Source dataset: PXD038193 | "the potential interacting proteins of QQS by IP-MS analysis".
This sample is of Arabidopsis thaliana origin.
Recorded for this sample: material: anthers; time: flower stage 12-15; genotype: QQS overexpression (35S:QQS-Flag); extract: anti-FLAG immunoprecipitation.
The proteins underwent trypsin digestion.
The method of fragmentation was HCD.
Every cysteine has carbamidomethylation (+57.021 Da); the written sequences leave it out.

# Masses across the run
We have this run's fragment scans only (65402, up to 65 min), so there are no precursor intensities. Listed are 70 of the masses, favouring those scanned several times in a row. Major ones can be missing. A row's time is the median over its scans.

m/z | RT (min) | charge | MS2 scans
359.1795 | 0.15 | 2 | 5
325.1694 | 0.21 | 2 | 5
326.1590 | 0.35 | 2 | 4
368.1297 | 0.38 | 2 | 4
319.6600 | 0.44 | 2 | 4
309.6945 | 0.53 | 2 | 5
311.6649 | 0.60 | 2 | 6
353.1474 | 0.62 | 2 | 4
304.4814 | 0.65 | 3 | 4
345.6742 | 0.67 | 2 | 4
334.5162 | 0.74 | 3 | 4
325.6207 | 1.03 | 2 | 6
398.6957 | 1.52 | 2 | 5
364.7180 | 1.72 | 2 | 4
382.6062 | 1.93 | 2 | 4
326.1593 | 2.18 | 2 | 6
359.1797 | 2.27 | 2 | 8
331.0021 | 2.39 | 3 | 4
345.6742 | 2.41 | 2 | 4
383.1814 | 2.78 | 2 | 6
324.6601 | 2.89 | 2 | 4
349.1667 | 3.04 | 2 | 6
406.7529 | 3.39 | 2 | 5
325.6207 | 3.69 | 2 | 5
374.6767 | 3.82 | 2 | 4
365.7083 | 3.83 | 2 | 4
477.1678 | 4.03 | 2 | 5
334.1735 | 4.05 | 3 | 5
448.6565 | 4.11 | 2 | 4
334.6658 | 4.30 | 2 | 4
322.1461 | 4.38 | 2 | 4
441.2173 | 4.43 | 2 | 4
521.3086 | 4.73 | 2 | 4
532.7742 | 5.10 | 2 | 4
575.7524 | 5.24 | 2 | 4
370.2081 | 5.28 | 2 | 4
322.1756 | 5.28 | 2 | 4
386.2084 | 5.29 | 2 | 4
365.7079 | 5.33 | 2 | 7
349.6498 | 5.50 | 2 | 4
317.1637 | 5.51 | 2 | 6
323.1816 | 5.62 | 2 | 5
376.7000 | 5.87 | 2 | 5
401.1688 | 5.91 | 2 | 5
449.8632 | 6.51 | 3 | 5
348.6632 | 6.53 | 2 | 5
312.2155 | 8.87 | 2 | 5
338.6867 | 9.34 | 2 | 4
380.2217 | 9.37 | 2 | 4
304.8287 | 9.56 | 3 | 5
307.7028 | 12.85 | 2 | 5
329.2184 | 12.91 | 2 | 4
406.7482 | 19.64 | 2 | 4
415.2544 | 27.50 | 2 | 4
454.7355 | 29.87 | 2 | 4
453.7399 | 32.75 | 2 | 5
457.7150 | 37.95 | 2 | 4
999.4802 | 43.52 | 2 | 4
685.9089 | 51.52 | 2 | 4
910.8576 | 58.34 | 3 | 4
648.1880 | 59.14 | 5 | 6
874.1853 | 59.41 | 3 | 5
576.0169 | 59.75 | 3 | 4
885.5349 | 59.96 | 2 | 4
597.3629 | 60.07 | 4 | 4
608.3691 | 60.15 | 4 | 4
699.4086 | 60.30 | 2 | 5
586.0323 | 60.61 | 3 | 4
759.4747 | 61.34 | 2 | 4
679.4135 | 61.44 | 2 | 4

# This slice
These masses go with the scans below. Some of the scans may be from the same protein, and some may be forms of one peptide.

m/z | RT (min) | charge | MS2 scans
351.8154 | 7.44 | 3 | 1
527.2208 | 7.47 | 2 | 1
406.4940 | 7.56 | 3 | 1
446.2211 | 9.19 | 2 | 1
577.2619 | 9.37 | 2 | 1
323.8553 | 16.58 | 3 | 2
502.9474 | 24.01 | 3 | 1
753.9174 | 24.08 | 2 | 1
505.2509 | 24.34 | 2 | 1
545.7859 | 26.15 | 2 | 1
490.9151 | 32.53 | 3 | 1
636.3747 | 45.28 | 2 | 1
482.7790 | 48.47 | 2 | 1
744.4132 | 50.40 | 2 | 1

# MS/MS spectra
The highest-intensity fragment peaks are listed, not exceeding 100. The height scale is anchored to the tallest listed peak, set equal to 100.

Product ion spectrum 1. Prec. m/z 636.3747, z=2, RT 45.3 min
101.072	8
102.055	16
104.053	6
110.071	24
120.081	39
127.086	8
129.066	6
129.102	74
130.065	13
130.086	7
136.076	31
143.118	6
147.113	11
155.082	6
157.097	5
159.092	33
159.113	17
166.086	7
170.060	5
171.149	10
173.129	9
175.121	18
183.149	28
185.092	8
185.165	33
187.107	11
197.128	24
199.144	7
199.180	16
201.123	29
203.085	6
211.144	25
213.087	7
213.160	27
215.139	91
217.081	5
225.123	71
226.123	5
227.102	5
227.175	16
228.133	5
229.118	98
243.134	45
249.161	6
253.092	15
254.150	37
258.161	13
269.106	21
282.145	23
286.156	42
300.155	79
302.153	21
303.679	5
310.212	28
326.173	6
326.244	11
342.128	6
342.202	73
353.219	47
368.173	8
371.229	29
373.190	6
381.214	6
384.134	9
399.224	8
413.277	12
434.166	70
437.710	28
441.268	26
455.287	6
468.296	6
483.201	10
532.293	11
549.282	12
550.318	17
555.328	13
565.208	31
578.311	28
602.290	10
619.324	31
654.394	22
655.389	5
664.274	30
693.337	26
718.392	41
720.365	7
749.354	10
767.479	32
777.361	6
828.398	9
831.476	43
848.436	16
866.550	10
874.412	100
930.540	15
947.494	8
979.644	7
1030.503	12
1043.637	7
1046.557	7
Matches:
1. VELVIVSPM[Oxidation]LR [very strong]
Protein: Phosphoglycerate mutase-like protein (PGM, Q8GY96)
Fragment ions:
  175.12 y1
  532.29 y4
  619.32 y5
  718.39 y6
  831.48 y7
  930.54 y8
  1043.64 y9
  229.12 b2
  342.20 b3
  441.27 b4
  468.30 y4-CH4SO
  555.33 y5-CH4SO
  602.29 y5-NH3
  654.39 y6-CH4SO
  767.48 y7-CH4SO
  866.55 y8-CH4SO
  201.12 a2
  413.28 a4
  102.06 immonium E
  104.05 immonium M

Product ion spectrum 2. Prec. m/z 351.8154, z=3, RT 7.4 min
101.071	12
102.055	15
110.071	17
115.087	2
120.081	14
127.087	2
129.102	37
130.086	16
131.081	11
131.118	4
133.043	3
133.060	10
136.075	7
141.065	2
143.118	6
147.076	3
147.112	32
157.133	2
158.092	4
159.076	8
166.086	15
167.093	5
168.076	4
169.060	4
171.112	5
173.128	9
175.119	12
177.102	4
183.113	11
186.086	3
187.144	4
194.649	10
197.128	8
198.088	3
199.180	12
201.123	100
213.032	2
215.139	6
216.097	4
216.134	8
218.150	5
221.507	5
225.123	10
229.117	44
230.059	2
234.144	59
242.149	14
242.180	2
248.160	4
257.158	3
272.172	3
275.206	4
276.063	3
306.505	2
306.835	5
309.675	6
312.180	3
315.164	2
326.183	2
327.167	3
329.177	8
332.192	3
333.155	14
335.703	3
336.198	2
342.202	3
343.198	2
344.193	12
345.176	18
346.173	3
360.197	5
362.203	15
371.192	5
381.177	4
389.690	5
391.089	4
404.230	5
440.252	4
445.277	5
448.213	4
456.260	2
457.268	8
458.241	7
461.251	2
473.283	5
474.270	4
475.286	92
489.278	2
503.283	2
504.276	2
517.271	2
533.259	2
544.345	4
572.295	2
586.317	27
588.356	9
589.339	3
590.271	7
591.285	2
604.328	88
Matches:
1. DCCDDLKK [strong]
Protein: Phosphoglycerate mutase-like protein (PGM, Q8GY96)
Fragment ions:
  147.11 y1
  275.21 y2
  194.65 y3 2+
  309.68 y5 2+
  389.69 y6 2+
  276.06 b2
  129.10 y1-H2O
  130.09 y1-NH3
  381.18 y6-NH3 2+
  133.04 immonium C(cam)

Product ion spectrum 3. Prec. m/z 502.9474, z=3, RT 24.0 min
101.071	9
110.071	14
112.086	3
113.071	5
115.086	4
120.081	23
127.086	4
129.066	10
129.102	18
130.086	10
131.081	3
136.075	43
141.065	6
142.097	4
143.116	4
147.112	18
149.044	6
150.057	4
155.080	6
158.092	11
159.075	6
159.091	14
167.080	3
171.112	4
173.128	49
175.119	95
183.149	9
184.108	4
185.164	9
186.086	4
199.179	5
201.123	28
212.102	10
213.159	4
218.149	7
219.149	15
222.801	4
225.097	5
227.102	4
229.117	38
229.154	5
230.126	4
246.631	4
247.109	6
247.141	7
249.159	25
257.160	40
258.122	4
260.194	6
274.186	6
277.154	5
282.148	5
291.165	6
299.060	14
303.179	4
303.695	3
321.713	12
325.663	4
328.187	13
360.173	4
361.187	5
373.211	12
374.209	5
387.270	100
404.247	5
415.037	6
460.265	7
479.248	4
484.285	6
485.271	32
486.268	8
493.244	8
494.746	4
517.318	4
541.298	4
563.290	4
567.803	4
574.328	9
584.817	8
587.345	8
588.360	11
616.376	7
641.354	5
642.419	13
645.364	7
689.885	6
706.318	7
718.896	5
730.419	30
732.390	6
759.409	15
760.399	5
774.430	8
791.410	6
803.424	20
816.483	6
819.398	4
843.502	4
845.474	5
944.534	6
Matches:
1. AGPISHGASSPATLLK [strong]
Protein: Ubiquitin carboxyl-terminal hydrolase 3 (UCH3, Q8GWE1)
Fragment ions:
  147.11 y1
  260.19 y2
  642.42 y6
  321.71 y6 2+
  816.48 y8
  944.53 y10
  541.30 y11 2+
  584.82 y12 2+
  641.35 y13 2+
  689.89 y14 2+
  129.07 b2
  563.29 b6
  282.15 b6 2+
  129.10 y1-H2O
  130.09 y1-NH3
  229.15 y4-NH3 2+
  101.07 a2
  110.07 immonium H

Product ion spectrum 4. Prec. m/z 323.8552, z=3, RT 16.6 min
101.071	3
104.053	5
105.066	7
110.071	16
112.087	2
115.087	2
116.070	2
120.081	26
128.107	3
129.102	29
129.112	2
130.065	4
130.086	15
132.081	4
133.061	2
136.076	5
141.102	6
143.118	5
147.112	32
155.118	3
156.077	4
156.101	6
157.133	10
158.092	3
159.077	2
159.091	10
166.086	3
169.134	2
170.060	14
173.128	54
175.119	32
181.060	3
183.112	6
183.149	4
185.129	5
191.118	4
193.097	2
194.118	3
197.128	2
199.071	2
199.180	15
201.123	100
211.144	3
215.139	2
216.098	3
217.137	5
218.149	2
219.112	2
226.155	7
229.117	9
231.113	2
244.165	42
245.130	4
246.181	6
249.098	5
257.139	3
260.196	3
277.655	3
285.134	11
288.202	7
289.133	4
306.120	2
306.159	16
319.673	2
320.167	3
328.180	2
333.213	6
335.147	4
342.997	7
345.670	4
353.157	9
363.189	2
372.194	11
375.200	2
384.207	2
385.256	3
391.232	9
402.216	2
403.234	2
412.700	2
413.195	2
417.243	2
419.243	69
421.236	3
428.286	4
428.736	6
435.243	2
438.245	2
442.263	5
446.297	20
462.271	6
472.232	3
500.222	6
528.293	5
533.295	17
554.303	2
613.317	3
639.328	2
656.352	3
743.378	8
Matches:
1. LLSQHFPK [very strong]
Protein: hypothetical protein (At2g35605, A0A178VYP2)
Fragment ions:
  147.11 y1
  244.17 y2
  391.23 y3
  528.29 y4
  656.35 y5
  743.38 y6
  372.19 y6 2+
  428.74 y7 2+
  442.26 b4
  129.10 y1-H2O
  130.09 y1-NH3
  226.16 y2-H2O
  639.33 y5-NH3
  320.17 y5-NH3 2+
  363.19 y6-H2O 2+
  199.18 a2
  335.15 int SQH-H2O
  353.16 int SQH
  413.20 int QHF
  500.22 int SQHF
  101.07 immonium Q
  110.07 immonium H
  120.08 immonium F

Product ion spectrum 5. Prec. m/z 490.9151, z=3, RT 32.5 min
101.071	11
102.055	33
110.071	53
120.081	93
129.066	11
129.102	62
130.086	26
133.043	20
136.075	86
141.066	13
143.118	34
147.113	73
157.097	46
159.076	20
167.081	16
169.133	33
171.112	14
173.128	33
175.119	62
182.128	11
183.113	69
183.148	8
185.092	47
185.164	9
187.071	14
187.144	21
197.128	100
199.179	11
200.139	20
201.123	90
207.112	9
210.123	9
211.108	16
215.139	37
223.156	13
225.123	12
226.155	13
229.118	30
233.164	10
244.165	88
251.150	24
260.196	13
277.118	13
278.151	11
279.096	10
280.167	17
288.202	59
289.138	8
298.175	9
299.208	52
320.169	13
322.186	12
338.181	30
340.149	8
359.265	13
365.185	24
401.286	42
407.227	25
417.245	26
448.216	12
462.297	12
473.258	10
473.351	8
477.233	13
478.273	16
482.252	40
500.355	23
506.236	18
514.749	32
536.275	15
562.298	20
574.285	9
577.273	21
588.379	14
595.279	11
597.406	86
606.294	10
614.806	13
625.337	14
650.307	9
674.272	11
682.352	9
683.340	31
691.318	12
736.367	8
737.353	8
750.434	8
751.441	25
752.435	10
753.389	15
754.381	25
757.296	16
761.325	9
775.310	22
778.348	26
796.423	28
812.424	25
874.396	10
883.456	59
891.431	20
Matches:
1. ELSIHLSNCELR [very strong]
Protein: Phosphoglycerate mutase-like protein (PGM, Q8GY96)
Fragment ions:
  175.12 y1
  288.20 y2
  417.25 y3
  577.27 y4
  289.14 y4 2+
  691.32 y5
  778.35 y6
  891.43 y7
  514.75 y8 2+
  614.81 y10 2+
  761.33 y6-NH3
  506.24 y8-NH3 2+
  606.29 y10-NH3 2+
  225.12 b2-H2O
  562.30 b5-H2O
  102.06 a1
  215.14 a2
  110.07 immonium H
  133.04 immonium C(cam)

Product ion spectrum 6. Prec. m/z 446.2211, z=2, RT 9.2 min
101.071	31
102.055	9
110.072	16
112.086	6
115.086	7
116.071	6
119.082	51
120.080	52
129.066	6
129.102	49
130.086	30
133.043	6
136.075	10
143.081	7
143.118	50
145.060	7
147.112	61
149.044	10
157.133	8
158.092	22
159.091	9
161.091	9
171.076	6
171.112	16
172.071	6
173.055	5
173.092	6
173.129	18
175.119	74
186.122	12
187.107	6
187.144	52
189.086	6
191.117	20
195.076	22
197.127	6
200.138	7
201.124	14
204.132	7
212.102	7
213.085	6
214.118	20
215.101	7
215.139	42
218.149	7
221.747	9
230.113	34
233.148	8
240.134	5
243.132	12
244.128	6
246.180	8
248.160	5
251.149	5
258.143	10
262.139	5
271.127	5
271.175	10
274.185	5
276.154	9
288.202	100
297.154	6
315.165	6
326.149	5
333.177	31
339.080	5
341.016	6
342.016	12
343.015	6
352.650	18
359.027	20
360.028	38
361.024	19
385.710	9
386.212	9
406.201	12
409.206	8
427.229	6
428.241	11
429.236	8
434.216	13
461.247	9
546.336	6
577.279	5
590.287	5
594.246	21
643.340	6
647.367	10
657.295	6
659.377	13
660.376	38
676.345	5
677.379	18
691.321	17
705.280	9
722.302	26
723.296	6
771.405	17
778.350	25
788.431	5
Compared with scan 5, the neutral mass is about 579.30 Da lighter. The peaks in common include scan 5's y1, y2, y4, y5 and y6.
Matches:
1. LSNCELR [moderate]
Protein: Phosphoglycerate mutase-like protein (PGM, Q8GY96), if the peptide is right
Fragment ions:
  175.12 y1
  288.20 y2
  577.28 y4
  691.32 y5
  778.35 y6
  201.12 b2
  315.17 b3
  158.09 y1-NH3
  271.18 y2-NH3
  297.15 b3-H2O
  173.13 a2
  102.06 immonium E
  112.09 immonium R-NH3
  133.04 immonium C(cam)

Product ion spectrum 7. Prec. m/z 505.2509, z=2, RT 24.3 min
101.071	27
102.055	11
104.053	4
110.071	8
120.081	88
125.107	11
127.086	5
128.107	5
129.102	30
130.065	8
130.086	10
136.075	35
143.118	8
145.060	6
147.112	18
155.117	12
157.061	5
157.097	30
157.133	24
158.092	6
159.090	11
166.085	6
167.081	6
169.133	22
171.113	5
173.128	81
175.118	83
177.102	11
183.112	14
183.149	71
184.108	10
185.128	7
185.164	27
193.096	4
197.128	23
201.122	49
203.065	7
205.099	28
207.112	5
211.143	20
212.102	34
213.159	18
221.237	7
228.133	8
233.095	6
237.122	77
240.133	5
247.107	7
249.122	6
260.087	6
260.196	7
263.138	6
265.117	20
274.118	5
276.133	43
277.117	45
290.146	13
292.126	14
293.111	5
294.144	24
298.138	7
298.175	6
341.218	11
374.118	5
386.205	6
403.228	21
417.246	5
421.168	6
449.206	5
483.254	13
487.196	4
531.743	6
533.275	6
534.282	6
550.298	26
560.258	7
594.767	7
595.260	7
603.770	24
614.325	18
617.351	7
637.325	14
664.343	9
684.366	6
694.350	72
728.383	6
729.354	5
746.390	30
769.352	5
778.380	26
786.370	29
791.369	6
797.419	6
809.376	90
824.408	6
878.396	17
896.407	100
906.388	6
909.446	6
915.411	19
Matches:
1. LSDGSFLDR [very strong]
Protein: Ubiquitin carboxyl-terminal hydrolase 3 (UCH3, Q8GWE1)
Fragment ions:
  175.12 y1
  290.15 y2
  403.23 y3
  550.30 y4
  637.33 y5
  694.35 y6
  809.38 y7
  896.41 y8
  201.12 b2
  158.09 y1-NH3
  386.21 y3-NH3
  533.28 y4-NH3
  791.37 y7-H2O
  878.40 y8-H2O
  183.11 b2-H2O
  298.14 b3-H2O
  173.13 a2
  260.09 int SDG
  274.12 int GSF-H2O
  292.13 int GSF
  120.08 immonium F

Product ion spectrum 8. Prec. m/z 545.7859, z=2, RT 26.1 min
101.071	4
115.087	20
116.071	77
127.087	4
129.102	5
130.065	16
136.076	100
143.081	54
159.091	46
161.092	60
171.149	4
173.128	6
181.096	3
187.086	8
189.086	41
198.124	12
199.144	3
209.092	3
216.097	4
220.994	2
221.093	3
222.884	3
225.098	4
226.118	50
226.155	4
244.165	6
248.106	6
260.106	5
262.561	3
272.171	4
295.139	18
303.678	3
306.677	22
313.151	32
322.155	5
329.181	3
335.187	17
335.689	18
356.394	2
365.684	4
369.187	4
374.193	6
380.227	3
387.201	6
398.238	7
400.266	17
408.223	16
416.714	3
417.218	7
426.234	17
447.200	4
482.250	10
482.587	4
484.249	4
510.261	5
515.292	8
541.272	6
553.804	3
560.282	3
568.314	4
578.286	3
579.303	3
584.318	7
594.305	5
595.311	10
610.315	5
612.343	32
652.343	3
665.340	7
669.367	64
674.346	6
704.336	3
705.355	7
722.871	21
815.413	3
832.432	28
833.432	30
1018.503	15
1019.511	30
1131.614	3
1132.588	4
Matches: none found
A peptide near this m/z would explain some peaks: STPQSIWYGPDRPK/3 at m/z 544.61, with b2 189.09, y2 244.17, y3 400.27, y4 515.29, y5 612.34, y6 669.37, y7 832.43

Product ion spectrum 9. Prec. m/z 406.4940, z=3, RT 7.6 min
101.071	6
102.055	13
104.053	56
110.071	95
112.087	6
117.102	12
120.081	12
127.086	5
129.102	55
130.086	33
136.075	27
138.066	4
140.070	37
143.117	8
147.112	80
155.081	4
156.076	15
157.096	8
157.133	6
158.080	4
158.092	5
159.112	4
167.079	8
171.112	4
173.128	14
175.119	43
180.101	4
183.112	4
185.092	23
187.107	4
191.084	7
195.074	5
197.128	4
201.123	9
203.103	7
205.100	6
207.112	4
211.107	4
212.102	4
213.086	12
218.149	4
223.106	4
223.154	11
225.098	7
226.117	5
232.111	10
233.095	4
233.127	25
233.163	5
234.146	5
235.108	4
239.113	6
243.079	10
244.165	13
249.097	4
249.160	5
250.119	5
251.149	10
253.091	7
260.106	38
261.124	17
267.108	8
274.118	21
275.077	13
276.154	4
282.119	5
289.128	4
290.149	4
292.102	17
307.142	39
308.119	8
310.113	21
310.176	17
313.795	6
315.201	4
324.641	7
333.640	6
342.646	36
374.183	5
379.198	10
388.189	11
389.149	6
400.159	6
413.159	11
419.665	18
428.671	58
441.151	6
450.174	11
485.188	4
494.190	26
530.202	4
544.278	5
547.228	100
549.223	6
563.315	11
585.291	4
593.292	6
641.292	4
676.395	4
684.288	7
Matches:
1. ETMGDHPCDR [very strong]
Protein: Phosphoglycerate mutase-like protein (PGM, Q8GY96)
Fragment ions:
  175.12 y1
  290.15 y2
  450.17 y3
  547.23 y4
  274.12 y4 2+
  684.29 y5
  342.65 y5 2+
  400.16 y6 2+
  428.67 y7 2+
  494.19 y8 2+
  158.09 y1-NH3
  530.20 y4-NH3
  333.64 y5-H2O 2+
  419.67 y7-H2O 2+
  485.19 y8-H2O 2+
  213.09 b2-H2O
  102.06 a1
  203.10 a2
  310.11 int GDH
  441.15 int MGDH
  104.05 immonium M
  110.07 immonium H
  112.09 immonium R-NH3

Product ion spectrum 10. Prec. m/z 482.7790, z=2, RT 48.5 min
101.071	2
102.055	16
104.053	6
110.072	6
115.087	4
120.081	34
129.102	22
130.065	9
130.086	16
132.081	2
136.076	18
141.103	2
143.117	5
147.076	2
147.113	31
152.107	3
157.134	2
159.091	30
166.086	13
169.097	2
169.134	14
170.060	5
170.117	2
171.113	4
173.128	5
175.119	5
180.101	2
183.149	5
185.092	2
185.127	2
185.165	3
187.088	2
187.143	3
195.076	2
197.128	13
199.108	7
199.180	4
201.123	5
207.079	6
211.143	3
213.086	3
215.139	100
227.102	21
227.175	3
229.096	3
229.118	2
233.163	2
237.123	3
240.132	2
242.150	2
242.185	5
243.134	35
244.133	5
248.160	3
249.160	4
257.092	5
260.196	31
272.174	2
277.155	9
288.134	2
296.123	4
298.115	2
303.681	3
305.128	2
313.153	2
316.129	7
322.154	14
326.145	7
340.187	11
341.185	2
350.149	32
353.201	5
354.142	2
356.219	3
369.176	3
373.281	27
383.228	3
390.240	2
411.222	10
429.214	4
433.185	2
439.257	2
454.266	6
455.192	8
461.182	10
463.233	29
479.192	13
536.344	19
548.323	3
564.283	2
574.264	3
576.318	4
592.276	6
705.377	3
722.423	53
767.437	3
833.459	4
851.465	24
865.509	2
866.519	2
Matches:
1. IEWYIKL [weak]
2. IWEYIKL [very weak]
The peaks leave doubt about the order of one residue pair.
Fragment ions for the leading candidate:
  260.20 y2
  373.28 y3
  536.34 y4
  722.42 y5
  851.47 y6
  243.13 b2
  429.21 b3
  592.28 b4
  833.46 b6
  242.19 y2-H2O
  353.20 y5-NH3 2+
  574.26 b4-H2O
  215.14 a2
  564.28 a4
  461.18 int EWY-H2O
  463.23 int WYI
  479.19 int EWY
  102.06 immonium E
  136.08 immonium Y
  159.09 immonium W

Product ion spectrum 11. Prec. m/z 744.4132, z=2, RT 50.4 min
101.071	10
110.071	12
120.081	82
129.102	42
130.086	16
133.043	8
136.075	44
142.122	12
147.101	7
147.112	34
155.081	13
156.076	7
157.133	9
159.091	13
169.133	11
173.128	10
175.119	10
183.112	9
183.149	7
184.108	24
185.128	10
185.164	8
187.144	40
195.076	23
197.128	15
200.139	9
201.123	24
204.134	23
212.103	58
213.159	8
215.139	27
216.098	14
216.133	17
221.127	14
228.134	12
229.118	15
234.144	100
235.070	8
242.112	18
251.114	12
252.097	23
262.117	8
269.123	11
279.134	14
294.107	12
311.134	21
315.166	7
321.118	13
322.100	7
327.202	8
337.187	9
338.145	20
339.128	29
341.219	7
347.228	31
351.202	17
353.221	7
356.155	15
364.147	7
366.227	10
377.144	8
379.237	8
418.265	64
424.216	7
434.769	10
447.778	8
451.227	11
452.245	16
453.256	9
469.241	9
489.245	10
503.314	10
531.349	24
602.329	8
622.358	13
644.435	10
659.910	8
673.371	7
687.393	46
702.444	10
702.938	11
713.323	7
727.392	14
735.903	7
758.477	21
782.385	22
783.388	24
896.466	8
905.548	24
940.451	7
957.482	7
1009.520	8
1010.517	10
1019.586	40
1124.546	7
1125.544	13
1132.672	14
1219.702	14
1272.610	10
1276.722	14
Matches:
1. NPGSLNFNLIAISK [very strong]
Protein: Ubiquitin carboxyl-terminal hydrolase 3 (UCH3, Q8GWE1)
Fragment ions:
  147.11 y1
  234.14 y2
  347.23 y3
  418.27 y4
  531.35 y5
  644.44 y6
  758.48 y7
  905.55 y8
  1019.59 y9
  1132.67 y10
  1219.70 y11
  1276.72 y12
  687.39 y13 2+
  212.10 b2
  269.12 b3
  356.16 b4
  469.24 b5
  957.48 b9
  129.10 y1-H2O
  130.09 y1-NH3
  216.13 y2-H2O
  195.08 b2-NH3
  251.11 b3-H2O
  252.10 b3-NH3
  338.15 b4-H2O
  339.13 b4-NH3
  451.23 b5-H2O
  713.32 b7-NH3
  940.45 b9-NH3
  184.11 a2
  735.90 precursor-NH3 2+
  155.08 int PG
  157.13 int IA-CO
  173.13 int SL-CO
  183.11 int SL-H2O
  185.13 int IA
  200.14 int LN-CO
  201.12 int SL
  228.13 int LN
  242.11 int PGS
  262.12 int NF
  315.17 int SLN
  341.22 int NLI
  489.25 int LNFN
  120.08 immonium F
Probably co-isolated: LTFDNICGLTFGK/2 at m/z 743.37, with y2 204.13, b2 215.14, y3 351.20, y6 622.36, y7 782.39, y10 1124.55

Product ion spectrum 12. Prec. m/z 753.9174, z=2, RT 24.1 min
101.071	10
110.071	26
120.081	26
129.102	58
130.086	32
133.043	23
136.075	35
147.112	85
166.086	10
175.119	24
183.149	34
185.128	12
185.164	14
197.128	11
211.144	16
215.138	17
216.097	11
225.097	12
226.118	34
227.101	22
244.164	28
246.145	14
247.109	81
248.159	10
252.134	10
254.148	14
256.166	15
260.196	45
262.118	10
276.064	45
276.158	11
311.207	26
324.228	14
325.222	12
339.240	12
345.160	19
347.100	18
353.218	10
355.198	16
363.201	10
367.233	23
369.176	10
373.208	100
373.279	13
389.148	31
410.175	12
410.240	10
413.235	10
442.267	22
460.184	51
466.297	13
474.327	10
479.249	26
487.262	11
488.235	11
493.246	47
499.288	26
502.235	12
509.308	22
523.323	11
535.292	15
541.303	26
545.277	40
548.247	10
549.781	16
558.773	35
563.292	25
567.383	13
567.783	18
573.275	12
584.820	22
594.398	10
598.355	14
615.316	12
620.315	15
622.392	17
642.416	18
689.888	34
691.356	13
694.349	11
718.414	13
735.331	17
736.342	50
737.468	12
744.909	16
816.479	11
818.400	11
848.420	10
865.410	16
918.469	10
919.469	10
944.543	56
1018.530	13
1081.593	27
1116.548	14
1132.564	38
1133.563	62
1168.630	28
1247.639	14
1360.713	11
Same neutral mass as scan 3, in a different charge state and at about the same time. Shared peaks include that scan's y1, y2, y6, y8, y10, y11 2+, y12 2+ and y14 2+.
Matches:
1. AGPISHGASSPATLLK [very strong]
Protein: Ubiquitin carboxyl-terminal hydrolase 3 (UCH3, Q8GWE1)
Fragment ions:
  147.11 y1
  260.20 y2
  373.28 y3
  474.33 y4
  642.42 y6
  816.48 y8
  944.54 y10
  1081.59 y11
  541.30 y11 2+
  1168.63 y12
  584.82 y12 2+
  689.89 y14 2+
  226.12 b3
  563.29 b6
  620.32 b7
  691.36 b8
  865.41 b10
  567.78 b13 2+
  1247.64 b14
  1360.71 b15
  129.10 y1-H2O
  130.09 y1-NH3
  545.28 b6-H2O
  1116.55 b13-H2O
  558.77 b13-H2O 2+
  615.32 b14-H2O 2+
  101.07 a2
  744.91 precursor-H2O 2+
  216.10 int GAS
  355.20 int GPIS
  110.07 immonium H

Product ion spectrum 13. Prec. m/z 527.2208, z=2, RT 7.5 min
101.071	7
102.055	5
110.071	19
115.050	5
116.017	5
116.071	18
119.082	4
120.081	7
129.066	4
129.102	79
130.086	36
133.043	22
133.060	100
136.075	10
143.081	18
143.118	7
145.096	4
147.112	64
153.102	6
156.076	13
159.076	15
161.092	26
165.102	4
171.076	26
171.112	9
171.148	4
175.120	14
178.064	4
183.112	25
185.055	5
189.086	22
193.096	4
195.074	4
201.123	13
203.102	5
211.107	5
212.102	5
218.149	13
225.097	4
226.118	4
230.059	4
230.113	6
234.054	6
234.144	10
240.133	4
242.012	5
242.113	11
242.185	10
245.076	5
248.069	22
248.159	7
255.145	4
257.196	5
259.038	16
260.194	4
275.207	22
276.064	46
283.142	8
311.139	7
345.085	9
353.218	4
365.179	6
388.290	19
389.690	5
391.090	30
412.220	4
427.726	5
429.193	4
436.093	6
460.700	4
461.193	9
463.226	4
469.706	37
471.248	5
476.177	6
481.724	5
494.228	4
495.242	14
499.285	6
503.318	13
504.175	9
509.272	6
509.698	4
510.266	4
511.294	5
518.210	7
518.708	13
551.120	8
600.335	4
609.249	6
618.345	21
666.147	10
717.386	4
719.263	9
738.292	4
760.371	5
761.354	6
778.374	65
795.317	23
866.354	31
The same neutral mass as scan 2, at another charge and at about the same time. Recurring here: that scan's b2, y1, y2 and y6 2+.
Matches:
1. DCCDDLKK [very strong]
Protein: Phosphoglycerate mutase-like protein (PGM, Q8GY96)
Fragment ions:
  147.11 y1
  275.21 y2
  388.29 y3
  503.32 y4
  618.35 y5
  778.37 y6
  389.69 y6 2+
  469.71 y7 2+
  276.06 b2
  436.09 b3
  551.12 b4
  666.15 b5
  129.10 y1-H2O
  130.09 y1-NH3
  257.20 y2-H2O
  600.34 y5-H2O
  760.37 y6-H2O
  761.35 y6-NH3
  460.70 y7-H2O 2+
  461.19 y7-NH3 2+
  248.07 a2
  518.21 precursor-H2O 2+
  518.71 precursor-NH3 2+
  391.09 int CDD
  504.18 int CDDL
  133.04 immonium C(cam)

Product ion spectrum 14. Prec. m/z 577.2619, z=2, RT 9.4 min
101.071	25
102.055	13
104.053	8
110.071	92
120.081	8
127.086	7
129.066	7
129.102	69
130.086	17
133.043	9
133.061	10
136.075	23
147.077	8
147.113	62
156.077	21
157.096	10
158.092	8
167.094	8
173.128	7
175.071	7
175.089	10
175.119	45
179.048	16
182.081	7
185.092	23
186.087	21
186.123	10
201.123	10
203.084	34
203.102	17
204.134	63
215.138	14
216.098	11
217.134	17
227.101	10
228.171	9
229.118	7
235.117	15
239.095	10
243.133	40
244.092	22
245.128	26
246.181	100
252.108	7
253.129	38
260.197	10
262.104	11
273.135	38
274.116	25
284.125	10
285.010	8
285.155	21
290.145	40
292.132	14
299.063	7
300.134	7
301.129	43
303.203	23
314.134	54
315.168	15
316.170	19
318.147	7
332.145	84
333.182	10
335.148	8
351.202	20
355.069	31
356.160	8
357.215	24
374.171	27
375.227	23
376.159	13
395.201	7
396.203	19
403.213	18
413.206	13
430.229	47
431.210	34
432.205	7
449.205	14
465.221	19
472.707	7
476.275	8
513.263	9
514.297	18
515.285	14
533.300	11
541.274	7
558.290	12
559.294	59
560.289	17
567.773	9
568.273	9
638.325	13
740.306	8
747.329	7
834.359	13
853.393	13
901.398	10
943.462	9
Matches:
1. HYLAAACNPH [moderate]
Protein: Target of rapamycin complex subunit LST8-1 (LST8-1, Q9LV27), if the peptide is right
Fragment ions:
  156.08 y1
  253.13 y2
  853.39 y8
  301.13 b2
  901.40 b8
  235.12 y2-H2O
  396.20 b3-H2O
  273.14 a2
  110.07 immonium H
  133.04 immonium C(cam)
  136.08 immonium Y

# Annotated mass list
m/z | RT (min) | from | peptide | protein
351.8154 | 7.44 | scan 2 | DCCDDLKK | PGM
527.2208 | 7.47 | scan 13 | DCCDDLKK | PGM
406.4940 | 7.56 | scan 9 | ETMGDHPCDR | PGM
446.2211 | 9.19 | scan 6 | LSNCELR (uncertain) | PGM, if the peptide is right
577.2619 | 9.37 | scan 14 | HYLAAACNPH (uncertain) | LST8-1, if the peptide is right
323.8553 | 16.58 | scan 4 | LLSQHFPK | hypothetical protein (A0A178VYP2)
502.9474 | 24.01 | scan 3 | AGPISHGASSPATLLK | UCH3
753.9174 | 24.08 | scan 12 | AGPISHGASSPATLLK | UCH3
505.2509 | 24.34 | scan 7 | LSDGSFLDR | UCH3
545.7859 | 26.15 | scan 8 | no label | -
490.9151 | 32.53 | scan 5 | ELSIHLSNCELR | PGM
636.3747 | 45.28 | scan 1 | VELVIVSPM[Oxidation]LR | PGM
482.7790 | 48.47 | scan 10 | IEWYIKL (uncertain) | -
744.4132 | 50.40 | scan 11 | NPGSLNFNLIAISK | UCH3

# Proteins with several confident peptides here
- Scans 1, 2, 5, 9 and 13: 4 peptides of Phosphoglycerate mutase-like protein (PGM, Q8GY96). These scans cover residues 72-82, 134-143 and 219-238 of its 271 residues. Scan 6 may belong here too.
- Scans 3, 7, 11 and 12: 3 peptides of Ubiquitin carboxyl-terminal hydrolase 3 (UCH3, Q8GWE1). These scans cover residues 119-127, 191-206 and 219-232 of its 234 residues.